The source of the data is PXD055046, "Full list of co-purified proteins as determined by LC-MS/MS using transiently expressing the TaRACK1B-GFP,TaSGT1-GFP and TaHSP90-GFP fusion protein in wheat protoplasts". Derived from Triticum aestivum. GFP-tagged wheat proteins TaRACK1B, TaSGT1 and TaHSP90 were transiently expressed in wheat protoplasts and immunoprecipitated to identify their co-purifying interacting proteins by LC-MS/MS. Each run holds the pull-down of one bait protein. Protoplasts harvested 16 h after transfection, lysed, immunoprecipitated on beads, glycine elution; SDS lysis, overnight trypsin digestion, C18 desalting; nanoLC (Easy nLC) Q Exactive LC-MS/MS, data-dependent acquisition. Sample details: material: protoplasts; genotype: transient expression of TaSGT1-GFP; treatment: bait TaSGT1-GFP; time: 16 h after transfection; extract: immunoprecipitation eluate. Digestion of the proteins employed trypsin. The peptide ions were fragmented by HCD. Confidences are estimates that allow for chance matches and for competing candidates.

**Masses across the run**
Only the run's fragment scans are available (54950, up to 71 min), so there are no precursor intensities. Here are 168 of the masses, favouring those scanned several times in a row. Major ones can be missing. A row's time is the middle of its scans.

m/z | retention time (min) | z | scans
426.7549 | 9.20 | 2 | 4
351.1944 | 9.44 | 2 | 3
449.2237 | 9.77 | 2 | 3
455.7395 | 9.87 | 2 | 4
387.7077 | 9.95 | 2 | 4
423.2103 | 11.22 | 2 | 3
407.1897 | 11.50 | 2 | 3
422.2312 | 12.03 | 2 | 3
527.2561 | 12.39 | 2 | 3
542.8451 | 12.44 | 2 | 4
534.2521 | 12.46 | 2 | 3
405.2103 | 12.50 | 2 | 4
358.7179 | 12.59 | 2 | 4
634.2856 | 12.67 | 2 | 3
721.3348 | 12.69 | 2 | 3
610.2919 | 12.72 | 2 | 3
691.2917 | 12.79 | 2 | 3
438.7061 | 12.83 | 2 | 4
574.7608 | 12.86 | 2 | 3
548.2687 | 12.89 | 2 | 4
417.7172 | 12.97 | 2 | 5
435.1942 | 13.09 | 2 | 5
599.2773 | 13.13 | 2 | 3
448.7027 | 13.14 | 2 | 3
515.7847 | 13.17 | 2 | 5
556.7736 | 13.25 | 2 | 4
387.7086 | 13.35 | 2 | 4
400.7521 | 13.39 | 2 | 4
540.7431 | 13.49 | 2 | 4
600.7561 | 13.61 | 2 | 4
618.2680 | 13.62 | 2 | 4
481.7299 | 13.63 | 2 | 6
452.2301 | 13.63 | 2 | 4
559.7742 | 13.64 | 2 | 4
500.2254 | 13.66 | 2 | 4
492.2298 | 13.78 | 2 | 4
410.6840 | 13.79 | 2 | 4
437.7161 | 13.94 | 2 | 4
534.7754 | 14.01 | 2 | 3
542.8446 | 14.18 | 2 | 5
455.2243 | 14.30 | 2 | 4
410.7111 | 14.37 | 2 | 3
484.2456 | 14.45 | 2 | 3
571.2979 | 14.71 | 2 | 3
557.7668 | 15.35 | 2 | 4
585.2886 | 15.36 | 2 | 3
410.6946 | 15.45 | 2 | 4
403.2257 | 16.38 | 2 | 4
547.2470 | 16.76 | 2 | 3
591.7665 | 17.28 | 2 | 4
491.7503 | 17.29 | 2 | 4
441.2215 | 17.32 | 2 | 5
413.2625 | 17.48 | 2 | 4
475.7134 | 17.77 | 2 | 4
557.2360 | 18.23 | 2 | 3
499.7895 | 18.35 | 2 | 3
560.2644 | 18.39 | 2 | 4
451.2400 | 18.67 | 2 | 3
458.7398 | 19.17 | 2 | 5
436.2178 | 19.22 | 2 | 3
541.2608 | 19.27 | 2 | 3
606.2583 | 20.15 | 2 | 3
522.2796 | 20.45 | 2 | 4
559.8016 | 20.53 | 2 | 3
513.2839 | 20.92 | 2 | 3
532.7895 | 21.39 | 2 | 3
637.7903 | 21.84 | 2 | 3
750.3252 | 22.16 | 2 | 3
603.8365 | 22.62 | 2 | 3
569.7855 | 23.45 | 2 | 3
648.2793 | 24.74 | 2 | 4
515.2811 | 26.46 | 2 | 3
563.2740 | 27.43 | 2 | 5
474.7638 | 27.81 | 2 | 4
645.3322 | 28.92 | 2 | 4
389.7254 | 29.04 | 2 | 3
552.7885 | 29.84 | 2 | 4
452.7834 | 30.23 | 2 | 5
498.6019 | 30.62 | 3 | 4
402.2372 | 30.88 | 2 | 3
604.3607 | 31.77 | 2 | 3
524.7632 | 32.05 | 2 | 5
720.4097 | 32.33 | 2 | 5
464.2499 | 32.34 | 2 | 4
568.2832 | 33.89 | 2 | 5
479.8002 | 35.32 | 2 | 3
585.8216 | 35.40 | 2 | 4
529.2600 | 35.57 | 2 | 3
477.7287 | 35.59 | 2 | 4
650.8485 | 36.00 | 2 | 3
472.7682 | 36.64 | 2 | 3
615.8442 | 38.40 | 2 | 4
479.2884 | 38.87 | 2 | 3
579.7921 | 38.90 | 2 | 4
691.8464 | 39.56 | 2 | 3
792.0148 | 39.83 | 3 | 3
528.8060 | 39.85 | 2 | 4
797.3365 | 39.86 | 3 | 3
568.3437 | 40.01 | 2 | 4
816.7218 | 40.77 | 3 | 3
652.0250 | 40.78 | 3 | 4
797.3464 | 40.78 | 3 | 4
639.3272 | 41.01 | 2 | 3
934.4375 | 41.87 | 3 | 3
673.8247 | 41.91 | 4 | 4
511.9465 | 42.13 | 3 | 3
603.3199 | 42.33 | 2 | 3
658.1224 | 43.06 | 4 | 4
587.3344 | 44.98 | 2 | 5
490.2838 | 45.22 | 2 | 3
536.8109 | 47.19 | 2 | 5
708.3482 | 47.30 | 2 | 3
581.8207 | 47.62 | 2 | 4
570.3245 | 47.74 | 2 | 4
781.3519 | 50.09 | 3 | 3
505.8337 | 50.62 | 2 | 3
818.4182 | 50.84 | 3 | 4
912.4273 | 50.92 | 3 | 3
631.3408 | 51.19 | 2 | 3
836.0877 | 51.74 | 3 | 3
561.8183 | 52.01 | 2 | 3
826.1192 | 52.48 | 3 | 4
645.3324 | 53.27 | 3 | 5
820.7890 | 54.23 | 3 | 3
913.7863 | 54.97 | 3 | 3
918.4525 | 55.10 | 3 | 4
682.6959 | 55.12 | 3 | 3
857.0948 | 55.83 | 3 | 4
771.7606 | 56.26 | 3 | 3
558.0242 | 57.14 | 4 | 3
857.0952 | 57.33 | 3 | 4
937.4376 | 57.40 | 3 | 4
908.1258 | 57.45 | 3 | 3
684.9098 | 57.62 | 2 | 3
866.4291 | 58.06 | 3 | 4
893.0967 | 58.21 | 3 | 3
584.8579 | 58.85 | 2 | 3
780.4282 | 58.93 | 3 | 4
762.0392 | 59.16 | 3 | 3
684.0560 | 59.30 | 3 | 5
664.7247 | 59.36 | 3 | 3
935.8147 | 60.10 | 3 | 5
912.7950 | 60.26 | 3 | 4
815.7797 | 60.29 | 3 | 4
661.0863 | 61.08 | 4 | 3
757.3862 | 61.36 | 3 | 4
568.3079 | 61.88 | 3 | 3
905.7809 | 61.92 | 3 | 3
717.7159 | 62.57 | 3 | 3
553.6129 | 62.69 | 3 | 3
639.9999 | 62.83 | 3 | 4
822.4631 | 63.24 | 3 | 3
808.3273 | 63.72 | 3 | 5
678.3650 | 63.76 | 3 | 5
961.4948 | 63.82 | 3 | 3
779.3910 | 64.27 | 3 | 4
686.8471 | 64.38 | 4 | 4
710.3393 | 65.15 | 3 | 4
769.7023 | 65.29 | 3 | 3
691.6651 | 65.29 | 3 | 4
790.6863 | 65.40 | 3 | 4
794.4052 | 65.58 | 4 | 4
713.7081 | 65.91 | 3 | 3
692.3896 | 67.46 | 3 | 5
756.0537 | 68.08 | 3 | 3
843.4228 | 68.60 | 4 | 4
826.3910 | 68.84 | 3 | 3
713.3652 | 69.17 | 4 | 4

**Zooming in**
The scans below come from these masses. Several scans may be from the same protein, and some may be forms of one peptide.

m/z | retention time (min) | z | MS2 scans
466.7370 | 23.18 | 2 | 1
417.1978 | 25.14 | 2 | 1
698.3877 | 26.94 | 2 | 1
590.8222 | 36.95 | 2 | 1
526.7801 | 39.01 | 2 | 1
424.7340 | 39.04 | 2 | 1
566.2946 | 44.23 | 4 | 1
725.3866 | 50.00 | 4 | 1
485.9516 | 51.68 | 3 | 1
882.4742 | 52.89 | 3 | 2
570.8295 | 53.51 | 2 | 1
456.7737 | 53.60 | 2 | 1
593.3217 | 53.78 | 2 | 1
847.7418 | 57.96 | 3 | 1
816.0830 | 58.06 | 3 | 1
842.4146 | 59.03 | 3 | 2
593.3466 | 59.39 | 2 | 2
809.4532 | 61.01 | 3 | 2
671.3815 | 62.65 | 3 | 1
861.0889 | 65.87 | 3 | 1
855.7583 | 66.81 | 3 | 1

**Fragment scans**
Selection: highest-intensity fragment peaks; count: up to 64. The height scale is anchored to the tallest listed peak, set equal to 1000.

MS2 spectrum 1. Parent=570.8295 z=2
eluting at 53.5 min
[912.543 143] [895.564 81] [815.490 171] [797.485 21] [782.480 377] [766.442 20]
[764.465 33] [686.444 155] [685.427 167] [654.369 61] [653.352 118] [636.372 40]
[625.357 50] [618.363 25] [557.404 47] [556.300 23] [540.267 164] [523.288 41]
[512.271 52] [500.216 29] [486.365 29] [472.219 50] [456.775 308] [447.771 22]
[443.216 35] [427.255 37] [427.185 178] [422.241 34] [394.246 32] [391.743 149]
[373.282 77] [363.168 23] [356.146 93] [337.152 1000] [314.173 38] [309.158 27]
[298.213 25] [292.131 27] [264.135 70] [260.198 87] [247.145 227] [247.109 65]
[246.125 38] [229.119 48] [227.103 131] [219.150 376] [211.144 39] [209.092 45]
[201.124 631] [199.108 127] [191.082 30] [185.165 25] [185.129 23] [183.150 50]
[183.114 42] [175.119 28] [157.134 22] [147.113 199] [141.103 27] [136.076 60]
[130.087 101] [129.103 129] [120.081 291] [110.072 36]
Ions assigned: 147.113 (y1+ +K) | 260.198 (y2+ +L) | 373.282 (y3+ +L) | 486.365 (y4+ +I) | 557.404 (y5+ +A) | 686.444 (y6+ +E) | 815.490 (y7+ +E) | 912.543 (y8+ +P) | 456.775 (y8++) | 229.119 (b2+ +DL) | 129.103 (y1-H2O+) | 130.087 (y1-NH3+) | 797.485 (y7-H2O+) | 447.771 (y8-H2O++) | 201.124 (a2+) | 298.213 (int. AIL) | 314.173 (int. EAI) | 356.146 (int. PEE) | 427.185 (int. PEEA) | 427.255 (int. EAIL) | 443.216 (int. EEAI) | 540.267 (int. PEEAI) | 653.352 (int. PEEAIL)
Plausible peptides: {"DLPEEAILLK": "confident"}
Source protein: Glucose-6-phosphate 1-dehydrogenase (LOC123097637, A0A3B6JJC2)

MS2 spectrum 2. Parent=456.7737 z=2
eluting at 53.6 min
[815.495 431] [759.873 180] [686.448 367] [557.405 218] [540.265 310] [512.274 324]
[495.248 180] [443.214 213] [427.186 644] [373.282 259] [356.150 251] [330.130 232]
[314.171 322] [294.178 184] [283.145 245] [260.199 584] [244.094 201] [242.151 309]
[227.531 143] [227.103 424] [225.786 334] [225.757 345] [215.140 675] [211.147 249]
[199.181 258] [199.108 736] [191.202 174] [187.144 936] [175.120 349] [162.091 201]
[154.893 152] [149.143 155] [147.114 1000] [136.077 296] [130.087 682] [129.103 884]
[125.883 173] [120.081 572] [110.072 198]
Compared with scan 1, the neutral mass is about 228.11 Da lighter. Shared peaks include that scan's y1+, y2+, y3+, y5+, y6+ and y7+.
Ions assigned: 147.114 (y1+ +K) | 260.199 (y2+ +L) | 373.282 (y3+ +L) | 557.405 (y5+ +AI) | 686.448 (y6+ +E) | 815.495 (y7+ +E) | 227.103 (b2+ +PE) | 356.150 (b3+ +E) | 427.186 (b4+ +A) | 540.265 (b5+ +I) | 129.103 (y1-H2O+) | 130.087 (y1-NH3+) | 199.108 (a2+) | 512.274 (a5+) | 314.171 (int. EAI) | 330.130 (int. EEA) | 443.214 (int. EEAI)
Plausible peptides: {"PEEAILLK": "confident"}
Source protein: Glucose-6-phosphate 1-dehydrogenase (LOC123097637, A0A3B6JJC2)

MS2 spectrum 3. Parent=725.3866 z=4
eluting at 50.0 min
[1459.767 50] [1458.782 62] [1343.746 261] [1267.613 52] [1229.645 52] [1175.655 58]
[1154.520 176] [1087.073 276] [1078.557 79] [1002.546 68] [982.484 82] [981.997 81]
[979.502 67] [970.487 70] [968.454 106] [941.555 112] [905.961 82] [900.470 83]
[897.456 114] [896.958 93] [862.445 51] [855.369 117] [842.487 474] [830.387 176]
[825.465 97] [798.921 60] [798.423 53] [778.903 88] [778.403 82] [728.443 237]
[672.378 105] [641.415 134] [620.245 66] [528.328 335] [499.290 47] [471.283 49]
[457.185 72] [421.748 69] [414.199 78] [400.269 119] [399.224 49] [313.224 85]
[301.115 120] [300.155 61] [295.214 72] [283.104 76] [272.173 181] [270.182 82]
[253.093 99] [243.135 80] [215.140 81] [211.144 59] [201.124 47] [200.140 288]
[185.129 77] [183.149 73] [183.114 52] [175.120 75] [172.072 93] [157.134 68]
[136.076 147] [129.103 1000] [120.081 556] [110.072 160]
Ions assigned: 175.120 (y1+ +R) | 272.173 (y2+ +P) | 400.269 (y3+ +K) | 528.328 (y4+ +Q) | 641.415 (y5+ +I) | 728.443 (y6+ +S) | 842.487 (y7+ +N) | 421.748 (y7++) | 941.555 (y8+ +V) | 471.283 (y8++) | 1175.655 (y10+ +SF) | 1343.746 (y12+ +PA) | 672.378 (y12++) | 1458.782 (y13+ +D) | 798.423 (y14++ +H) | 900.470 (y16++ +GF) | 981.997 (y17++ +Y) | 1087.073 (y19++ +PL) | 200.140 (b2+ +AK) | 313.224 (b3+ +L) | 499.290 (b5+ +EG) | 778.403 (b14++) | 862.445 (b16++ +PA) | 905.961 (b17++ +S) | 979.502 (b18++ +F) | 825.465 (y7-NH3+) | 1078.557 (y19-NH3++) | 183.114 (b2-NH3+) | 295.214 (b3-H2O+) | 896.958 (b17-H2O++) | 897.456 (b17-NH3++) | 970.487 (b18-H2O++) | 172.072 (int. GN) | 183.149 (int. LP-CO) | 201.124 (int. SI) | 211.144 (int. LP) | 215.140 (int. LE-CO) | 243.135 (int. LE) | 253.093 (int. HD) | 283.104 (int. EGN-H2O) | 300.155 (int. LEG) | 301.115 (int. EGN) | 414.199 (int. LEGN) | 457.185 (int. GFHD) | 110.072 (immonium H) | 120.081 (immonium F) | 136.076 (immonium Y) | 778.903 (b14++ isotope) | 798.921 (y14++ isotope)
Plausible peptides: {"AKLEGNLPLYGFHDPASFVNSIQKPR": "confident"}
Source protein: 6-phosphogluconate dehydrogenase, decarboxylating (A0A3B6I6K2)

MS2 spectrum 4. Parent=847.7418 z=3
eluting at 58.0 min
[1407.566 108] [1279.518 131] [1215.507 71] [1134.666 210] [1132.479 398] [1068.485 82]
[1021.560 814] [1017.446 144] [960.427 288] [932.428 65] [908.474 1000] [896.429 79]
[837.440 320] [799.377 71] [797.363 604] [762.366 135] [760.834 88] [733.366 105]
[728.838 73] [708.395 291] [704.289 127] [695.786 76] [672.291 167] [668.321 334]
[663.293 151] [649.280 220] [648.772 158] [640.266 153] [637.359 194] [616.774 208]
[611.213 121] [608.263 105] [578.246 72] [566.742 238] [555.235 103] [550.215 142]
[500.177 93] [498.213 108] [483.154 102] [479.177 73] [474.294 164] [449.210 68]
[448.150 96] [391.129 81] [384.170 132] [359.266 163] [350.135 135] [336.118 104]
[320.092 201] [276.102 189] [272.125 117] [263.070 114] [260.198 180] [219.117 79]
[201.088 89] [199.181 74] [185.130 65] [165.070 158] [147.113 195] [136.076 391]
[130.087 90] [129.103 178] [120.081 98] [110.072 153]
Ions assigned: 147.113 (y1+ +K) | 260.198 (y2+ +L) | 359.266 (y3+ +V) | 474.294 (y4+ +D) | 637.359 (y5+ +Y) | 708.395 (y6+ +A) | 837.440 (y7+ +E) | 908.474 (y8+ +A) | 1021.560 (y9+ +I) | 384.170 (b3+ +M(+15.99)VH) | 498.213 (b4+ +N) | 555.235 (b5+ +G) | 668.321 (b6+ +I) | 797.363 (b7+ +E) | 960.427 (b8+ +Y) | 1017.446 (b9+ +G) | 1132.479 (b10+ +D) | 566.742 (b10++) | 1279.518 (b11+ +M(+15.99)) | 640.266 (b11++) | 1407.566 (b12+ +Q) | 704.289 (b12++) | 760.834 (b13++ +L) | 129.103 (y1-H2O+) | 130.087 (y1-NH3+) | 733.366 (b7-CH4SO+) | 896.429 (b8-CH4SO+) | 1068.485 (b10-CH4SO+) | 1215.507 (b11-CH4SO+) | 219.117 (a2+) | 932.428 (a8+) | 185.130 (int. IA) | 201.088 (int. AE) | 263.070 (int. DM(+15.99)) | 272.125 (int. AEA) | 276.102 (int. M(+15.99)Q) | 320.092 (int. GDM(+15.99)) | 336.118 (int. YGD) | 350.135 (int. EYG) | 391.129 (int. DM(+15.99)Q) | 448.150 (int. GDM(+15.99)Q) | 479.177 (int. EAYD) | 483.154 (int. YGDM(+15.99)) | 110.072 (immonium H) | 136.076 (immonium Y)
Plausible peptides: {"M(+15.99)VHNGIEYGDM(+15.99)QLIAEAYDVLK": "confident"}
Source protein: 6-phosphogluconate dehydrogenase, decarboxylating (A0A3B6I6K2)

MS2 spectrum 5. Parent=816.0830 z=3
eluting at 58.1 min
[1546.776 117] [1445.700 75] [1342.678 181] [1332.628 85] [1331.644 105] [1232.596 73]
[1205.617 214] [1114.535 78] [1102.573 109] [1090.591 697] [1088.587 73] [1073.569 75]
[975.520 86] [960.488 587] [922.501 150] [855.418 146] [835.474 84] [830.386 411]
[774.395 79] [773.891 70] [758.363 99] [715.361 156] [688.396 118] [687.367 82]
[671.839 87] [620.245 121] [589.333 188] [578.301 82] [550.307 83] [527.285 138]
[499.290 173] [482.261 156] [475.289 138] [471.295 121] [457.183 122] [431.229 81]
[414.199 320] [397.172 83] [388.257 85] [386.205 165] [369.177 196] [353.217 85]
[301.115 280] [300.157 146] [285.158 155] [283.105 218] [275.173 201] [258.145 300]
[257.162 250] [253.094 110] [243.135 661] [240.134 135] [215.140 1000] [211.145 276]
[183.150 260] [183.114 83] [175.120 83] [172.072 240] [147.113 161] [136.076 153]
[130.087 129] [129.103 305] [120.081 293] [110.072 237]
Ions assigned: 147.113 (y1+ +K) | 275.173 (y2+ +Q) | 388.257 (y3+ +I) | 475.289 (y4+ +S) | 589.333 (y5+ +N) | 688.396 (y6+ +V) | 835.474 (y7+ +F) | 922.501 (y8+ +S) | 1090.591 (y10+ +PA) | 1205.617 (y11+ +D) | 1342.678 (y12+ +H) | 671.839 (y12++) | 1546.776 (y14+ +GF) | 773.891 (y14++) | 855.418 (y15++ +Y) | 960.488 (y17++ +PL) | 1102.573 (y20++ +GNL) | 243.135 (b2+ +LE) | 300.157 (b3+ +G) | 414.199 (b4+ +N) | 527.285 (b5+ +L) | 129.103 (y1-H2O+) | 130.087 (y1-NH3+) | 257.162 (y2-H2O+) | 258.145 (y2-NH3+) | 975.520 (y9-H2O+) | 1073.569 (y10-NH3+) | 397.172 (b4-NH3+) | 215.140 (a2+) | 386.205 (a4+) | 499.290 (a5+) | 172.072 (int. GN) | 183.150 (int. LP-CO) | 211.145 (int. LP) | 253.094 (int. HD) | 283.105 (int. EGN-H2O) | 285.158 (int. GNL) | 301.115 (int. EGN) | 431.229 (int. PLYG) | 457.183 (int. GFHD) | 578.301 (int. PLYGF) | 715.361 (int. PLYGFH) | 110.072 (immonium H) | 120.081 (immonium F) | 136.076 (immonium Y) | 774.395 (y14++ isotope)
Plausible peptides: {"LEGNLPLYGFHDPASFVNSIQK": "confident"}
Source protein: 6-phosphogluconate dehydrogenase, decarboxylating (A0A3B6I6K2)

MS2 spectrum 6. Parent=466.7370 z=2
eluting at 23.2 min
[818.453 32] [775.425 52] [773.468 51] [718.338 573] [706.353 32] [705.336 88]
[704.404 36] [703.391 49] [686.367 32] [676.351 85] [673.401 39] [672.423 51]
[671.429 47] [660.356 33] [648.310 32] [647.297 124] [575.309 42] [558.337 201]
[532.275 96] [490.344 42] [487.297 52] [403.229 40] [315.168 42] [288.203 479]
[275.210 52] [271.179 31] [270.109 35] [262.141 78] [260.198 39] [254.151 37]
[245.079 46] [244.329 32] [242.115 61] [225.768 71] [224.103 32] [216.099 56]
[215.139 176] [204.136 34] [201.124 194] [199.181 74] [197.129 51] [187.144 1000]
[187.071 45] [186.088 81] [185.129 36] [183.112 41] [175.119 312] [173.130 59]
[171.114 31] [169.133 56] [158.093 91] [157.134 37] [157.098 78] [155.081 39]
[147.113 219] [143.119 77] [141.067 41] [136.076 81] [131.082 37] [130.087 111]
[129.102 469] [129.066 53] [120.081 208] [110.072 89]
Ions assigned: 175.119 (y1+ +R) | 288.203 (y2+ +L) | 403.229 (y3+ +D) | 532.275 (y4+ +E) | 647.297 (y5+ +D) | 718.338 (y6+ +A) | 215.139 (b2+ +TL) | 158.093 (y1-NH3+) | 271.179 (y2-NH3+) | 197.129 (b2-H2O+) | 187.144 (a2+) | 157.134 (int. LA-CO) | 185.129 (int. LA) | 187.071 (int. AD) | 245.079 (int. DE)
Plausible peptides: {"TLADEDLR": "confident"}
Source protein: Glucose-6-phosphate 1-dehydrogenase (LOC123097637, A0A3B6JJC2)

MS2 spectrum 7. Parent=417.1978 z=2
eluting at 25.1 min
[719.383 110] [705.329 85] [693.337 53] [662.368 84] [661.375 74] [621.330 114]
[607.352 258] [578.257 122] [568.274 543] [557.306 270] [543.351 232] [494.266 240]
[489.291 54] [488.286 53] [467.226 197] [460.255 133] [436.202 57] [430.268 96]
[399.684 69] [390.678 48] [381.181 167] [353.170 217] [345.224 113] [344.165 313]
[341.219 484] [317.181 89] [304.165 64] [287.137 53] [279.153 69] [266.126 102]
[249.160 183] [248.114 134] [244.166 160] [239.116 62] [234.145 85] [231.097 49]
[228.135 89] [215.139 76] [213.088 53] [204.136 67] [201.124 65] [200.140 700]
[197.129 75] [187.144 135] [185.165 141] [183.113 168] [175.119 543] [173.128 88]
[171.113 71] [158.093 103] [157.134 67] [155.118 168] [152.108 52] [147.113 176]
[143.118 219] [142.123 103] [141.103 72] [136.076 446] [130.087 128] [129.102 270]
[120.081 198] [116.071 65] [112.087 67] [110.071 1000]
Ions assigned: 175.119 (y1+ +R) | 304.165 (y2+ +E) | 467.226 (y3+ +Y) | 568.274 (y4+ +T) | 705.329 (y5+ +H) | 353.170 (y5++) | 266.126 (b3+ +GAH) | 158.093 (y1-NH3+) | 287.137 (y2-NH3+) | 344.165 (y5-H2O++) | 248.114 (b3-H2O+) | 110.071 (immonium H) | 112.087 (immonium R-NH3) | 136.076 (immonium Y)
Plausible peptides: {"GAHTYER": "confident"}
Source protein: 6-phosphogluconate dehydrogenase, decarboxylating (A0A3B6I6K2)

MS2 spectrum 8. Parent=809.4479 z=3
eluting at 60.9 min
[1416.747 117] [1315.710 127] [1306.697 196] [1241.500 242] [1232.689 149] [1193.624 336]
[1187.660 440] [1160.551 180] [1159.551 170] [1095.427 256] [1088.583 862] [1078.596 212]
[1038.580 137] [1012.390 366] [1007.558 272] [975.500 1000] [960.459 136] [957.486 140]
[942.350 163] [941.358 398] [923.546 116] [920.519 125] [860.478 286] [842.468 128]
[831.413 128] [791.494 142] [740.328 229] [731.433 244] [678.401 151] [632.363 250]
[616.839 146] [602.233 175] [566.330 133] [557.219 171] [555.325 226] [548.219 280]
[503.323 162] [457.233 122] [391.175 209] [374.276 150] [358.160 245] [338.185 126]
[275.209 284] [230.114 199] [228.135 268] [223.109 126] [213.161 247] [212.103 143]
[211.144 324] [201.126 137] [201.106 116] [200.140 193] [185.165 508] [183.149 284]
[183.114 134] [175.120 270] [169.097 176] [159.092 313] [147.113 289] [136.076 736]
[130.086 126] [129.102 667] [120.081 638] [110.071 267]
Ions assigned: 175.120 (y1+ +R) | 338.185 (y2+ +Y) | 678.401 (y5+ +NLL) | 920.519 (y7+ +EL) | 1007.558 (y8+ +S) | 1078.596 (y9+ +A) | 1193.624 (y10+ +D) | 1306.697 (y11+ +L) | 555.325 (b5+) | 1416.747 (y12-H2O+) | 136.076 (immonium Y)
Plausible peptides: {"VNNKVPGLGLQLDASELNLLYR": "fairly confident"}
Source protein: Glucose-6-phosphate 1-dehydrogenase (LOC123097637, A0A3B6JJC2)

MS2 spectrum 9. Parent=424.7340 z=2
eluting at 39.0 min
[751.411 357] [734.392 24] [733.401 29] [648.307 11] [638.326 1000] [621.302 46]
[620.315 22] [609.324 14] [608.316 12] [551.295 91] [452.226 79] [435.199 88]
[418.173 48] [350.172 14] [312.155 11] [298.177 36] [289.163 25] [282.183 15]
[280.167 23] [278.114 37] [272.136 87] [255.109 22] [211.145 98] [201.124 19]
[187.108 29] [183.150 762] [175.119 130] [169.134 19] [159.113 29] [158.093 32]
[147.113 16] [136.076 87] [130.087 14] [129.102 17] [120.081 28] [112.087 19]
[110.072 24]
Ions assigned: 175.119 (y1+ +R) | 289.163 (y2+ +N) | 452.226 (y3+ +Y) | 551.295 (y4+ +V) | 638.326 (y5+ +S) | 751.411 (y6+ +I) | 211.145 (b2+ +PI) | 298.177 (b3+ +S) | 158.093 (y1-NH3+) | 272.136 (y2-NH3+) | 435.199 (y3-NH3+) | 620.315 (y5-H2O+) | 621.302 (y5-NH3+) | 733.401 (y6-H2O+) | 280.167 (b3-H2O+) | 183.150 (a2+) | 159.113 (int. SV-CO) | 187.108 (int. SV) | 201.124 (int. IS) | 278.114 (int. YN) | 350.172 (int. SVY) | 112.087 (immonium R-NH3) | 136.076 (immonium Y)
Plausible peptides: {"PISVYNR": "confident"}
Source protein: 6-phosphogluconate dehydrogenase, decarboxylating (A0A3B6I6K2)

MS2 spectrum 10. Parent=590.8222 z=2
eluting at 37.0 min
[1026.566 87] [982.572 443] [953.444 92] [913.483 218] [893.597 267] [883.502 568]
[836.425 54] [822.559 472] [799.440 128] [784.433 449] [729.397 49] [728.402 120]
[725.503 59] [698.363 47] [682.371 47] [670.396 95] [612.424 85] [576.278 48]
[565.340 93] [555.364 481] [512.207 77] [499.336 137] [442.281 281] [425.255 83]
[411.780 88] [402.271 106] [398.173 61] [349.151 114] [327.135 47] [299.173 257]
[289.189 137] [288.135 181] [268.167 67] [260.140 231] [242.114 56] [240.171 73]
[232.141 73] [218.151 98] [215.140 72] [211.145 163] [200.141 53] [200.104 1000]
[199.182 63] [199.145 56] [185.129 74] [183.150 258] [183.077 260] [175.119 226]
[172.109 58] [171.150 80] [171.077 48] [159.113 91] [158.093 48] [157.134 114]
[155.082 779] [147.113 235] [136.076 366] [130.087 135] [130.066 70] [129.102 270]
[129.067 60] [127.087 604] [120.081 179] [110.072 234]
Ions assigned: 147.113 (y1+ +K) | 218.151 (y2+ +A) | 289.189 (y3+ +A) | 402.271 (y4+ +L) | 565.340 (y5+ +Y) | 728.402 (y6+ +Y) | 799.440 (y7+ +A) | 913.483 (y8+ +N) | 1026.566 (y9+ +I) | 155.082 (b2+ +GP) | 268.167 (b3+ +I) | 129.102 (y1-H2O+) | 130.087 (y1-NH3+) | 200.141 (y2-H2O+) | 127.087 (a2+) | 240.171 (a3+) | 299.173 (int. INA) | 349.151 (int. NAY) | 398.173 (int. AYY) | 136.076 (immonium Y)
Plausible peptides: {"GPINAYYLAAK": "confident"}
Source protein: Glucose-6-phosphate 1-dehydrogenase (LOC123097637, A0A3B6JJC2)

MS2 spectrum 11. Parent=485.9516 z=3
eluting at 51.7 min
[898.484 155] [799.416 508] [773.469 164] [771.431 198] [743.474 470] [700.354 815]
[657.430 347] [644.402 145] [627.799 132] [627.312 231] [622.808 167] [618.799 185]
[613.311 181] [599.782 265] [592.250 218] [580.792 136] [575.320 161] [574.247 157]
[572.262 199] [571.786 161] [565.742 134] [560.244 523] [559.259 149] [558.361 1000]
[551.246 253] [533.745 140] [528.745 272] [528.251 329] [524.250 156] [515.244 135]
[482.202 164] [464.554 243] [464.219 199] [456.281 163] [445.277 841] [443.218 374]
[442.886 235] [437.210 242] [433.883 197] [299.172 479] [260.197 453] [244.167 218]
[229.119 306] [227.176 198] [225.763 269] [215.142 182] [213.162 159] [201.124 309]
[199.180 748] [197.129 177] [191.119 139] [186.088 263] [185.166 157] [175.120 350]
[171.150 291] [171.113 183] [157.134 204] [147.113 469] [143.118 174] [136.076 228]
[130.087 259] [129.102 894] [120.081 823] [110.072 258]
Ions assigned: 147.113 (y1+ +K) | 260.197 (y2+ +L) | 445.277 (y4+ +GQ) | 558.361 (y5+ +L) | 657.430 (y6+ +V) | 456.281 (b4+) | 700.354 (b6+ +ED) | 799.416 (b7+ +V) | 898.484 (b8+ +V) | 129.102 (y1-H2O+) | 130.087 (y1-NH3+) | 299.172 (int. LGQ)
Plausible peptides: {"KVDIEDVVLGQLK": "tentative", "KVDIEDVVLGQIK": "tentative"}
The I/L forms fit the peaks equally well.
Source protein: Glucose-6-phosphate 1-dehydrogenase (LOC123097637, A0A3B6JJC2)

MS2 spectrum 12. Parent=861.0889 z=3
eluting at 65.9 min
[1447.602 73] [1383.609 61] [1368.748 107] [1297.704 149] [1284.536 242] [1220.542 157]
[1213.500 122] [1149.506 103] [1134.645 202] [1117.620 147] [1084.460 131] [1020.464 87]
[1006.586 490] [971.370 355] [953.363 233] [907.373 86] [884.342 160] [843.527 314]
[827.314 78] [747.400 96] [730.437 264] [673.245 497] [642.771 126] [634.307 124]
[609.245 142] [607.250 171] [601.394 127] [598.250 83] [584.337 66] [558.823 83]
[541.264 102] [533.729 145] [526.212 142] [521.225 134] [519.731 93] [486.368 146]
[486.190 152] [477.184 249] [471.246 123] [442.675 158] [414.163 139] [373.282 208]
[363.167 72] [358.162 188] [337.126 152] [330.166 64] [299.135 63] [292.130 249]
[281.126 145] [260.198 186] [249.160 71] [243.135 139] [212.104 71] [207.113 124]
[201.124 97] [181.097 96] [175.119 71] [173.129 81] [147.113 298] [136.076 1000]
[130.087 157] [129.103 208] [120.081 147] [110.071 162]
Ions assigned: 147.113 (y1+ +K) | 260.198 (y2+ +L) | 373.282 (y3+ +L) | 486.368 (y4+ +I) | 601.394 (y5+ +D) | 730.437 (y6+ +E) | 843.527 (y7+ +I) | 1006.586 (y8+ +Y) | 1134.645 (y9+ +Q) | 1297.704 (y10+ +Y) | 1368.748 (y11+ +A) | 526.212 (b5+) | 673.245 (b6+ +M(+15.99)) | 337.126 (b6++) | 827.314 (b8+ +PG) | 414.163 (b8++) | 884.342 (b9+ +G) | 442.675 (b9++) | 971.370 (b10+ +S) | 486.190 (b10++) | 1084.460 (b11+ +L) | 1213.500 (b12+ +E) | 607.250 (b12++) | 1284.536 (b13+ +A) | 642.771 (b13++) | 1447.602 (b14+ +Y) | 129.103 (y1-H2O+) | 130.087 (y1-NH3+) | 1117.620 (y9-NH3+) | 558.823 (y9-H2O++) | 609.245 (b6-CH4SO+) | 907.373 (b10-CH4SO+) | 953.363 (b10-H2O+) | 477.184 (b10-H2O++) | 1020.464 (b11-CH4SO+) | 533.729 (b11-H2O++) | 1149.506 (b12-CH4SO+) | 598.250 (b12-H2O++) | 1220.542 (b13-CH4SO+) | 1383.609 (b14-CH4SO+) | 173.129 (int. SL-CO) | 201.124 (int. SL) | 212.104 (int. PGG) | 243.135 (int. LE) | 292.130 (int. YQ) | 299.135 (int. PGGS) | 330.166 (int. SLE) | 358.162 (int. IED) | 363.167 (int. AYQ) | 471.246 (int. IEDI) | 521.225 (int. YIED) | 541.264 (int. PGGSLE) | 110.071 (immonium H) | 136.076 (immonium Y)
Plausible peptides: {"HGPSM(+15.99)M(+15.99)PGGSLEAYQYIEDILLK": "fairly confident"}
Source protein: 6-phosphogluconate dehydrogenase, decarboxylating (A0A3B6I6K2)

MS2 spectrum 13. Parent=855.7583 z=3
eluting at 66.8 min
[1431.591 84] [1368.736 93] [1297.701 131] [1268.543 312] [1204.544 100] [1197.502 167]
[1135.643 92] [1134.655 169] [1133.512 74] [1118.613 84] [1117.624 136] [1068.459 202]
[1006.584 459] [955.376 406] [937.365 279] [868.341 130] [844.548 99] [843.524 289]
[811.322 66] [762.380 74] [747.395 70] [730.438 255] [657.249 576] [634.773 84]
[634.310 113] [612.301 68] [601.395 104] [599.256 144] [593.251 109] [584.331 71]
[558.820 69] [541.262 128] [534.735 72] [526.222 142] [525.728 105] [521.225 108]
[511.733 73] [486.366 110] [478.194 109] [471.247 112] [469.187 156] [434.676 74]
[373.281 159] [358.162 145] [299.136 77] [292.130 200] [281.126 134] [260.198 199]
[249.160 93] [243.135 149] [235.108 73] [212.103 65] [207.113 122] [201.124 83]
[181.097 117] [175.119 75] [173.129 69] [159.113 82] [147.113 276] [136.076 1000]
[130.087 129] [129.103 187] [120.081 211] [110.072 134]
Ions assigned: 147.113 (y1+ +K) | 260.198 (y2+ +L) | 373.281 (y3+ +L) | 486.366 (y4+ +I) | 601.395 (y5+ +D) | 730.438 (y6+ +E) | 843.524 (y7+ +I) | 1006.584 (y8+ +Y) | 1134.655 (y9+ +Q) | 1297.701 (y10+ +Y) | 1368.736 (y11+ +A) | 657.249 (b6+) | 811.322 (b8+ +PG) | 868.341 (b9+ +G) | 434.676 (b9++) | 955.376 (b10+ +S) | 478.194 (b10++) | 1068.459 (b11+ +L) | 534.735 (b11++) | 1197.502 (b12+ +E) | 599.256 (b12++) | 1268.543 (b13+ +A) | 634.773 (b13++) | 1431.591 (b14+ +Y) | 129.103 (y1-H2O+) | 130.087 (y1-NH3+) | 1117.624 (y9-NH3+) | 558.820 (y9-H2O++) | 593.251 (b6-CH4SO+) | 937.365 (b10-H2O+) | 469.187 (b10-H2O++) | 525.728 (b11-H2O++) | 1133.512 (b12-CH4SO+) | 1204.544 (b13-CH4SO+) | 173.129 (int. SL-CO) | 201.124 (int. SL) | 207.113 (int. AY-CO) | 212.103 (int. PGG) | 235.108 (int. AY) | 243.135 (int. LE) | 292.130 (int. YQ) | 299.136 (int. PGGS) | 358.162 (int. IED) | 471.247 (int. IEDI) | 521.225 (int. YIED) | 541.262 (int. PGGSLE) | 110.072 (immonium H) | 136.076 (immonium Y)
Plausible peptides: {"HGPSMM(+15.99)PGGSLEAYQYIEDILLK": "tentative", "HGPSM(+15.99)MPGGSLEAYQYIEDILLK": "tentative"}
The fragments leave the site open.
Source protein: 6-phosphogluconate dehydrogenase, decarboxylating (A0A3B6I6K2)

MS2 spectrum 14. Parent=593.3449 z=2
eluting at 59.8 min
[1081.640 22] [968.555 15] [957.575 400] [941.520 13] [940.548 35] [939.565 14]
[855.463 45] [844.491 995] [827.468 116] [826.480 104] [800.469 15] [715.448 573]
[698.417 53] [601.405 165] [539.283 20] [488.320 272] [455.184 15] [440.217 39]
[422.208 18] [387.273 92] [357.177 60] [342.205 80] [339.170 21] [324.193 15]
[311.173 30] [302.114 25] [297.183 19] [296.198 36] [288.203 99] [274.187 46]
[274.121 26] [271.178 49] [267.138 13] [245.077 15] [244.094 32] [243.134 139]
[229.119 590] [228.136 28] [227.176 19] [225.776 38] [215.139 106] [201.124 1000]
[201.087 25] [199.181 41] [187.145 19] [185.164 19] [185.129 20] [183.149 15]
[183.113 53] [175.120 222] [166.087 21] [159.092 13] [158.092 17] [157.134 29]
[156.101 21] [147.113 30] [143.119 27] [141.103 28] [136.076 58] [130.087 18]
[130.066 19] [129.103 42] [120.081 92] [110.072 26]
Ions assigned: 175.120 (y1+ +R) | 288.203 (y2+ +L) | 387.273 (y3+ +V) | 488.320 (y4+ +T) | 601.405 (y5+ +L) | 715.448 (y6+ +N) | 844.491 (y7+ +E) | 957.575 (y8+ +I) | 229.119 (b2+ +DL) | 342.205 (b3+ +I) | 158.092 (y1-NH3+) | 271.178 (y2-NH3+) | 698.417 (y6-NH3+) | 826.480 (y7-H2O+) | 827.468 (y7-NH3+) | 939.565 (y8-H2O+) | 940.548 (y8-NH3+) | 324.193 (b3-H2O+) | 201.124 (a2+) | 187.145 (int. LT-CO) | 199.181 (int. LI-CO) | 215.139 (int. LT) | 227.176 (int. LI) | 228.136 (int. NL) | 243.134 (int. IE) | 244.094 (int. EN) | 339.170 (int. IEN-H2O) | 357.177 (int. IEN)
Plausible peptides: {"DLIENLTVLR": "confident"}
Source protein: Glucose-6-phosphate 1-dehydrogenase (LOC123097637, A0A3B6JJC2)

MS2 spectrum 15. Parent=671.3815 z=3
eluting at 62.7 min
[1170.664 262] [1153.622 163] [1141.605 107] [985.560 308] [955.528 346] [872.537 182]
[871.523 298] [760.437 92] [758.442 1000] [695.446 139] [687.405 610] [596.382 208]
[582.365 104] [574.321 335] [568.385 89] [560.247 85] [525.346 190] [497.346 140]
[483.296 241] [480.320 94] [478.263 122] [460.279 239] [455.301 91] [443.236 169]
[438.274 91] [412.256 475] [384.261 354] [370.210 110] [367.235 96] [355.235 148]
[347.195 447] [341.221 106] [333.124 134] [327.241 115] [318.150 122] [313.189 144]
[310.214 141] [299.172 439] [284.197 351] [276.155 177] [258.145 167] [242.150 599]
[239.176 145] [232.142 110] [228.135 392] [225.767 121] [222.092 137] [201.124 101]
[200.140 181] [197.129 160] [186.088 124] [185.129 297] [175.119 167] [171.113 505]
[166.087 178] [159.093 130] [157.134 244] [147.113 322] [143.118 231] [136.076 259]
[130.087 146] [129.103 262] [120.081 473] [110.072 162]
Ions assigned: 147.113 (y1+ +K) | 276.155 (y2+ +E) | 347.195 (y3+ +A) | 460.279 (y4+ +I) | 574.321 (y5+ +N) | 687.405 (y6+ +L) | 758.442 (y7+ +A) | 871.523 (y8+ +L) | 171.113 (b2+ +IG) | 284.197 (b3+ +L) | 355.235 (b4+ +A) | 412.256 (b5+ +G) | 525.346 (b6+ +L) | 596.382 (b7+ +A) | 695.446 (b8+ +V) | 1141.605 (b12+) | 129.103 (y1-H2O+) | 130.087 (y1-NH3+) | 258.145 (y2-H2O+) | 1153.622 (y11-NH3+) | 143.118 (a2+) | 327.241 (a4+) | 384.261 (a5+) | 497.346 (a6+) | 568.385 (a7+) | 157.134 (int. LA-CO) | 185.129 (int. LA) | 186.088 (int. GQ) | 200.140 (int. NL-CO) | 228.135 (int. NL) | 242.150 (int. GLA) | 299.172 (int. NLA) | 313.189 (int. AGLA) | 318.150 (int. AVM(+15.99)) | 333.124 (int. M(+15.99)GQ) | 341.221 (int. LNI)
Plausible peptides: {"IGLAGLAVM(+15.99)GQNLALNIAEK": "confident"}
Source protein: 6-phosphogluconate dehydrogenase, decarboxylating (A0A3B6I6K2)

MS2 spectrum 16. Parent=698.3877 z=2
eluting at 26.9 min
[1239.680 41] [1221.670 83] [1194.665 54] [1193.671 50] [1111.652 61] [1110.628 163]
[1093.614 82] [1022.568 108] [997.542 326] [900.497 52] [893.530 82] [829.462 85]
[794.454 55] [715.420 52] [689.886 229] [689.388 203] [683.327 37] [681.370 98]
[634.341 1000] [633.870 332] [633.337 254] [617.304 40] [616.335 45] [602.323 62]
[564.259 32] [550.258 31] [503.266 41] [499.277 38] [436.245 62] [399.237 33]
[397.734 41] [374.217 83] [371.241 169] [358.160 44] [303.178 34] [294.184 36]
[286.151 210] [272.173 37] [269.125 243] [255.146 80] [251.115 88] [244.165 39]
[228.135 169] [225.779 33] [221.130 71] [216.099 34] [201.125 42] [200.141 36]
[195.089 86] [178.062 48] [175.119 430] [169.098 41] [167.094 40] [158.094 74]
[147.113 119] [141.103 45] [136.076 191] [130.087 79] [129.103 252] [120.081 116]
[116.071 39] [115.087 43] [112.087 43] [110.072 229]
Ions assigned: 175.119 (y1+ +R) | 303.178 (y2+ +Q) | 374.217 (y3+ +A) | 503.266 (y4+ +Q(+0.98)) | 602.323 (y5+ +V) | 715.420 (y6+ +L) | 829.462 (y7+ +N) | 900.497 (y8+ +A) | 997.542 (y9+ +P) | 499.277 (y9++) | 1110.628 (y10+ +L) | 633.870 (y11++ +R) | 286.151 (b2+ +ER) | 399.237 (b3+ +L) | 681.370 (b6+ +PAN) | 794.454 (b7+ +L) | 397.734 (b7++) | 893.530 (b8+ +V) | 1022.568 (b9+ +Q(+0.98)) | 1093.614 (b10+ +A) | 1221.670 (b11+ +Q) | 158.094 (y1-NH3+) | 269.125 (b2-NH3+) | 371.241 (a3+) | 1193.671 (a11+) | 689.388 (precursor-H2O++) | 689.886 (precursor-NH3++) | 141.103 (int. PA-CO) | 169.098 (int. PA) | 200.141 (int. NL-CO) | 228.135 (int. NL) | 112.087 (immonium R-NH3) | 1194.665 (a11+ isotope)
Plausible peptides: {"ERLPANLVQ(+0.98)AQR": "confident"}
Source protein: a variant or close relative of 6-phosphogluconate dehydrogenase, decarboxylating (A0A3B6I6K2)

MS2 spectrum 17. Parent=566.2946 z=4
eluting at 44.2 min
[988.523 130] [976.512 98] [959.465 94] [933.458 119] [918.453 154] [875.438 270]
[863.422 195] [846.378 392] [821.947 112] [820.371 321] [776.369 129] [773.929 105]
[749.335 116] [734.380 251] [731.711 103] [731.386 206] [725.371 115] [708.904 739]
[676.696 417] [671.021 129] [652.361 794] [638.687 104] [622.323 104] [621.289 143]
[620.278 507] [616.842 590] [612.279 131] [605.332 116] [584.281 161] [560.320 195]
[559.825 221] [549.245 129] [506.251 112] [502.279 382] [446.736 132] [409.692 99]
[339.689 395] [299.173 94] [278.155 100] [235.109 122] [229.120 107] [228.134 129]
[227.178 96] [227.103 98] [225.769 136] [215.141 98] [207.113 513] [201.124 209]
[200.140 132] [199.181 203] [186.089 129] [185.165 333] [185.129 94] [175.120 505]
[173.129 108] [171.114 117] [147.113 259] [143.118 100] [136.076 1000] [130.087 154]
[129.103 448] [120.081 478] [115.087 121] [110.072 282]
Ions assigned: 175.120 (y1+ +R) | 339.689 (y5++) | 446.736 (y7++ +VD) | 559.825 (y9++ +LI) | 616.842 (y10++ +N) | 652.361 (y11++ +A) | 708.904 (y12++ +L) | 821.947 (y14++ +PE) | 676.696 (y17+++ +DRN) | 235.109 (b2+ +AY) | 620.278 (b5+ +DRN) | 846.378 (b7+ +PE) | 959.465 (b8+ +L) | 776.369 (y6-NH3+) | 875.438 (y7-NH3+) | 988.523 (y8-NH3+) | 207.113 (a2+) | 185.129 (int. LA) | 186.089 (int. AN) | 199.181 (int. LI-CO) | 200.140 (int. NL-CO) | 227.103 (int. PE) | 227.178 (int. LI) | 228.134 (int. NL) | 299.173 (int. LAN) | 549.245 (int. YDRN) | 120.081 (immonium F) | 136.076 (immonium Y)
Plausible peptides: {"AYDRNPELANLIVDREFAR": "confident"}
Source protein: a variant or close relative of 6-phosphogluconate dehydrogenase, decarboxylating (A0A3B6I6K2)

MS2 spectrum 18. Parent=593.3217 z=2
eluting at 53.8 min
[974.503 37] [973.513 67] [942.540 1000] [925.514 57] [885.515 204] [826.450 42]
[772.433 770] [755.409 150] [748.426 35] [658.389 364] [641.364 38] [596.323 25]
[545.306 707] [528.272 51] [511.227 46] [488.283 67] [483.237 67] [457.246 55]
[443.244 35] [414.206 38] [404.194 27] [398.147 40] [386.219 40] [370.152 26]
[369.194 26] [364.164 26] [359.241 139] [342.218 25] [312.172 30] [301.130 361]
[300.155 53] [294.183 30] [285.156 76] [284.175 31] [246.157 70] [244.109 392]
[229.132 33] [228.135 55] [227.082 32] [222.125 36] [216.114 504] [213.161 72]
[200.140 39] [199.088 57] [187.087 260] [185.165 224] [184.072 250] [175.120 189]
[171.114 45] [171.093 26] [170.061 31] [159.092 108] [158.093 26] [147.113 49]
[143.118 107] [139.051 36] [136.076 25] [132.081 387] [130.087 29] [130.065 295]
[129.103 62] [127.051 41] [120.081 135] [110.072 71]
Ions assigned: 175.120 (y1+ +R) | 246.157 (y2+ +A) | 359.241 (y3+ +L) | 488.283 (y4+ +E) | 545.306 (y5+ +G) | 658.389 (y6+ +L) | 772.433 (y7+ +N) | 885.515 (y8+ +L) | 942.540 (y9+ +G) | 244.109 (b2+ +GW) | 301.130 (b3+ +G) | 158.093 (y1-NH3+) | 229.132 (y2-NH3+) | 342.218 (y3-NH3+) | 641.364 (y6-NH3+) | 755.409 (y7-NH3+) | 925.514 (y9-NH3+) | 511.227 (b5-NH3+) | 216.114 (a2+) | 143.118 (int. GL-CO) | 171.114 (int. GL) | 200.140 (int. LN-CO) | 228.135 (int. LN) | 285.156 (int. GLN) | 300.155 (int. LGE) | 159.092 (immonium W)
Plausible peptides: {"GWGLNLGELAR": "confident"}
Source protein: 6-phosphogluconate dehydrogenase, decarboxylating (A0A3B6I6K2)

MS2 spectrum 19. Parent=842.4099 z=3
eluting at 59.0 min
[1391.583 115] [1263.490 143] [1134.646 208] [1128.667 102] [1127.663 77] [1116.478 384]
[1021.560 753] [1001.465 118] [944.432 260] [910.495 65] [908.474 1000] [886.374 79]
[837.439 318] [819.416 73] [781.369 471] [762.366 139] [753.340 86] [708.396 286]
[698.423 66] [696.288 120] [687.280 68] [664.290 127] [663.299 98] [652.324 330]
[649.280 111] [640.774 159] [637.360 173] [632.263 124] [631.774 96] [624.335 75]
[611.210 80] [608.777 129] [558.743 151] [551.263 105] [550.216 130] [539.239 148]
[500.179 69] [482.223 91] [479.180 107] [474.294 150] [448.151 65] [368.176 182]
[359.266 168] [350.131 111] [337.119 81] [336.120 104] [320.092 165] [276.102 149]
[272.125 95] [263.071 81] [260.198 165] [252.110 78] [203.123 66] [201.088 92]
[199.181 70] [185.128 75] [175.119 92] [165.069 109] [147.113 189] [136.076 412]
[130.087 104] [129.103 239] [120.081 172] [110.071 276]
Compared with scan 4, this peptide measures about 16.00 Da lighter. Recurring here: that scan's y2+, y3+, y4+, y5+, y6+, y7+, y8+ and y9+. Shifted by that mass: that scan's b3+ to 368.176, b4+ to 482.223, b5+ to 539.239, b6+ to 652.324, b7+ to 781.369.
Ions assigned: 147.113 (y1+ +K) | 260.198 (y2+ +L) | 359.266 (y3+ +V) | 474.294 (y4+ +D) | 637.360 (y5+ +Y) | 708.396 (y6+ +A) | 837.439 (y7+ +E) | 908.474 (y8+ +A) | 1021.560 (y9+ +I) | 1134.646 (y10+ +L) | 368.176 (b3+ +MVH) | 482.223 (b4+ +N) | 539.239 (b5+ +G) | 652.324 (b6+ +I) | 781.369 (b7+ +E) | 944.432 (b8+ +Y) | 1001.465 (b9+ +G) | 1116.478 (b10+ +D) | 558.743 (b10++) | 632.263 (b11++ +M(+15.99)) | 1391.583 (b12+ +Q) | 696.288 (b12++) | 129.103 (y1-H2O+) | 130.087 (y1-NH3+) | 687.280 (b12-H2O++) | 203.123 (a2+) | 624.335 (a6+) | 185.128 (int. IA) | 201.088 (int. AE) | 252.110 (int. HN) | 263.071 (int. DM(+15.99)) | 272.125 (int. AEA) | 276.102 (int. M(+15.99)Q) | 320.092 (int. GDM(+15.99)) | 336.120 (int. YGD) | 448.151 (int. GDM(+15.99)Q) | 479.180 (int. EAYD) | 110.071 (immonium H) | 136.076 (immonium Y)
Plausible peptides: {"MVHNGIEYGDM(+15.99)QLIAEAYDVLK": "confident"}
Source protein: 6-phosphogluconate dehydrogenase, decarboxylating (A0A3B6I6K2)

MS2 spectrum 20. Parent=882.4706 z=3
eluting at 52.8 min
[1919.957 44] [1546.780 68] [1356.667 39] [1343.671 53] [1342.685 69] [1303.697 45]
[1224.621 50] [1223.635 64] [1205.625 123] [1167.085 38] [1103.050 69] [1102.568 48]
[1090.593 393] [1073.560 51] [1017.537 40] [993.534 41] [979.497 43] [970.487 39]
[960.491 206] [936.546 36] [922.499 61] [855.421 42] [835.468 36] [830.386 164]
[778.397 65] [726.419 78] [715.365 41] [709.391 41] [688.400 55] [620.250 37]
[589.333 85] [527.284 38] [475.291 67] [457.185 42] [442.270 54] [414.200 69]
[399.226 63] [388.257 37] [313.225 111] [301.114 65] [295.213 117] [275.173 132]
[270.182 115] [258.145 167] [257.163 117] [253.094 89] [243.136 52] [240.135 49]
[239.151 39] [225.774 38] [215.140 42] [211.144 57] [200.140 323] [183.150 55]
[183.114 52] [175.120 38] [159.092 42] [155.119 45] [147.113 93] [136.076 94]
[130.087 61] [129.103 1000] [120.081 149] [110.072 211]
Against scan 5, the neutral mass is about 199.16 Da heavier. The peaks in common include that scan's y8+, y10+, y11+, y12+, y14+, y15++, y17++ and y20++.
Ions assigned: 147.113 (y1+ +K) | 275.173 (y2+ +Q) | 388.257 (y3+ +I) | 475.291 (y4+ +S) | 589.333 (y5+ +N) | 688.400 (y6+ +V) | 835.468 (y7+ +F) | 922.499 (y8+ +S) | 993.534 (y9+ +A) | 1090.593 (y10+ +P) | 1205.625 (y11+ +D) | 1342.685 (y12+ +H) | 1546.780 (y14+ +GF) | 855.421 (y15++ +Y) | 1919.957 (y17+ +PL) | 960.491 (y17++) | 1102.568 (y20++ +GNL) | 1167.085 (y21++ +E) | 1223.635 (y22++ +L) | 200.140 (b2+ +AK) | 313.225 (b3+ +L) | 442.270 (b4+ +E) | 726.419 (b7+ +GNL) | 936.546 (b9+ +PL) | 1303.697 (b12+ +YGF) | 778.397 (b14++ +HD) | 979.497 (b18++) | 129.103 (y1-H2O+) | 130.087 (y1-NH3+) | 257.163 (y2-H2O+) | 258.145 (y2-NH3+) | 1073.560 (y10-NH3+) | 183.114 (b2-NH3+) | 295.213 (b3-H2O+) | 709.391 (b7-NH3+) | 970.487 (b18-H2O++) | 183.150 (int. LP-CO) | 211.144 (int. LP) | 215.140 (int. LE-CO) | 243.136 (int. LE) | 253.094 (int. HD) | 301.114 (int. EGN) | 414.200 (int. LEGN) | 457.185 (int. GFHD) | 110.072 (immonium H) | 120.081 (immonium F) | 136.076 (immonium Y)
Plausible peptides: {"AKLEGNLPLYGFHDPASFVNSIQK": "fairly confident"}
Source protein: 6-phosphogluconate dehydrogenase, decarboxylating (A0A3B6I6K2)

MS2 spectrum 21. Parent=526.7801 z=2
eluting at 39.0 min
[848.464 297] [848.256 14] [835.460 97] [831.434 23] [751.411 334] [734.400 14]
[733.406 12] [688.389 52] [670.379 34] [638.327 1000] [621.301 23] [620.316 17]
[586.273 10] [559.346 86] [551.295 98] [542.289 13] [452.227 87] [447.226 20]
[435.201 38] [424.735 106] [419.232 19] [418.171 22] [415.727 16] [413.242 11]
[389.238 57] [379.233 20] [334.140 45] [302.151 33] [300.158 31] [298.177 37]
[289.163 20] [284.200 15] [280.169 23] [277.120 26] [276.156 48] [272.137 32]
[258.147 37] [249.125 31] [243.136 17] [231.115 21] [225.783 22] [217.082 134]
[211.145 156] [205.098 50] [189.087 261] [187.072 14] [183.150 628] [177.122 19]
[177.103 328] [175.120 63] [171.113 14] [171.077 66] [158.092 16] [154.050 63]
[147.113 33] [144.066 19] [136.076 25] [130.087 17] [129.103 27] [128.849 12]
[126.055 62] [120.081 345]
Against scan 9, this peptide measures about 204.09 Da heavier. The peaks in common include scan 9's y1+, y2+, y3+, y4+, y5+ and y6+.
Ions assigned: 175.120 (y1+ +R) | 289.163 (y2+ +N) | 452.227 (y3+ +Y) | 551.295 (y4+ +V) | 638.327 (y5+ +S) | 751.411 (y6+ +I) | 848.464 (y7+ +P) | 424.735 (y7++) | 205.098 (b2+ +GF) | 302.151 (b3+ +P) | 158.092 (y1-NH3+) | 272.137 (y2-NH3+) | 435.201 (y3-NH3+) | 620.316 (y5-H2O+) | 621.301 (y5-NH3+) | 733.406 (y6-H2O+) | 831.434 (y7-NH3+) | 415.727 (y7-H2O++) | 177.103 (a2+) | 183.150 (int. PI-CO) | 211.145 (int. PI) | 280.169 (int. PIS-H2O) | 298.177 (int. PIS) | 120.081 (immonium F) | 136.076 (immonium Y)
Plausible peptides: {"GFPISVYNR": "confident"}
Source protein: 6-phosphogluconate dehydrogenase, decarboxylating (A0A3B6I6K2)
Probably co-isolated: SEFEGLLEK (2+), giving 147.113 (y1+) | 217.082 (b2+) | 276.156 (y2+) | 389.238 (y3+) | 559.346 (y5+) | 688.389 (y6+) | 835.460 (y7+)

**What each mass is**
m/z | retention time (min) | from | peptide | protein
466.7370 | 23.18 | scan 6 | TLADEDLR | Glucose-6-phosphate 1-dehydrogenase (A0A3B6JJC2)
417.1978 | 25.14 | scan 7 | GAHTYER | 6-phosphogluconate dehydrogenase, decarboxylating (A0A3B6I6K2)
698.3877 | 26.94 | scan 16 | ERLPANLVQ(+0.98)AQR | a variant or close relative of 6-phosphogluconate dehydrogenase, decarboxylating (A0A3B6I6K2)
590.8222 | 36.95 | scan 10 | GPINAYYLAAK | Glucose-6-phosphate 1-dehydrogenase (A0A3B6JJC2)
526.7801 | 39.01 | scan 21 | GFPISVYNR | 6-phosphogluconate dehydrogenase, decarboxylating (A0A3B6I6K2)
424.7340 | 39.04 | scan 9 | PISVYNR | 6-phosphogluconate dehydrogenase, decarboxylating (A0A3B6I6K2)
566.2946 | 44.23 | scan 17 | AYDRNPELANLIVDREFAR | a variant or close relative of 6-phosphogluconate dehydrogenase, decarboxylating (A0A3B6I6K2)
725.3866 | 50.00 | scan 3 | AKLEGNLPLYGFHDPASFVNSIQKPR | 6-phosphogluconate dehydrogenase, decarboxylating (A0A3B6I6K2)
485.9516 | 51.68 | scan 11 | KVDIEDVVLGQLK (I or L uncertain) | Glucose-6-phosphate 1-dehydrogenase (A0A3B6JJC2)
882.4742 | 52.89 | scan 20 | AKLEGNLPLYGFHDPASFVNSIQK | 6-phosphogluconate dehydrogenase, decarboxylating (A0A3B6I6K2)
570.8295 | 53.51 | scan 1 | DLPEEAILLK | Glucose-6-phosphate 1-dehydrogenase (A0A3B6JJC2)
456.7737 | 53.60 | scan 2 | PEEAILLK | Glucose-6-phosphate 1-dehydrogenase (A0A3B6JJC2)
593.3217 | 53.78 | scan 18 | GWGLNLGELAR | 6-phosphogluconate dehydrogenase, decarboxylating (A0A3B6I6K2)
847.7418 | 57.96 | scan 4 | M(+15.99)VHNGIEYGDM(+15.99)QLIAEAYDVLK | 6-phosphogluconate dehydrogenase, decarboxylating (A0A3B6I6K2)
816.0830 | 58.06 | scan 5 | LEGNLPLYGFHDPASFVNSIQK | 6-phosphogluconate dehydrogenase, decarboxylating (A0A3B6I6K2)
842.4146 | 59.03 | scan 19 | MVHNGIEYGDM(+15.99)QLIAEAYDVLK | 6-phosphogluconate dehydrogenase, decarboxylating (A0A3B6I6K2)
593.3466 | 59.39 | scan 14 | DLIENLTVLR | Glucose-6-phosphate 1-dehydrogenase (A0A3B6JJC2)
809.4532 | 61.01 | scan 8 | VNNKVPGLGLQLDASELNLLYR | Glucose-6-phosphate 1-dehydrogenase (A0A3B6JJC2)
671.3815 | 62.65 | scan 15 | IGLAGLAVM(+15.99)GQNLALNIAEK | 6-phosphogluconate dehydrogenase, decarboxylating (A0A3B6I6K2)
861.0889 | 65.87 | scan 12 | HGPSM(+15.99)M(+15.99)PGGSLEAYQYIEDILLK | 6-phosphogluconate dehydrogenase, decarboxylating (A0A3B6I6K2)
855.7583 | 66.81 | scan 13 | HGPSMM(+15.99)PGGSLEAYQYIEDILLK (site uncertain) | 6-phosphogluconate dehydrogenase, decarboxylating (A0A3B6I6K2)

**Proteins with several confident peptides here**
- Scans 1, 2, 6, 8, 10, 11 and 14: 7 peptides of Glucose-6-phosphate 1-dehydrogenase (LOC123097637, A0A3B6JJC2). These scans cover residues 191-198, 327-336, 418-430, 510-541 and 603-613 of its 622 residues.
- Scans 3, 4, 5, 7, 9, 12, 13, 15, 16, 17, 18, 19, 20 and 21: 12 peptides of 6-phosphogluconate dehydrogenase, decarboxylating (A0A3B6I6K2) or of its close relatives.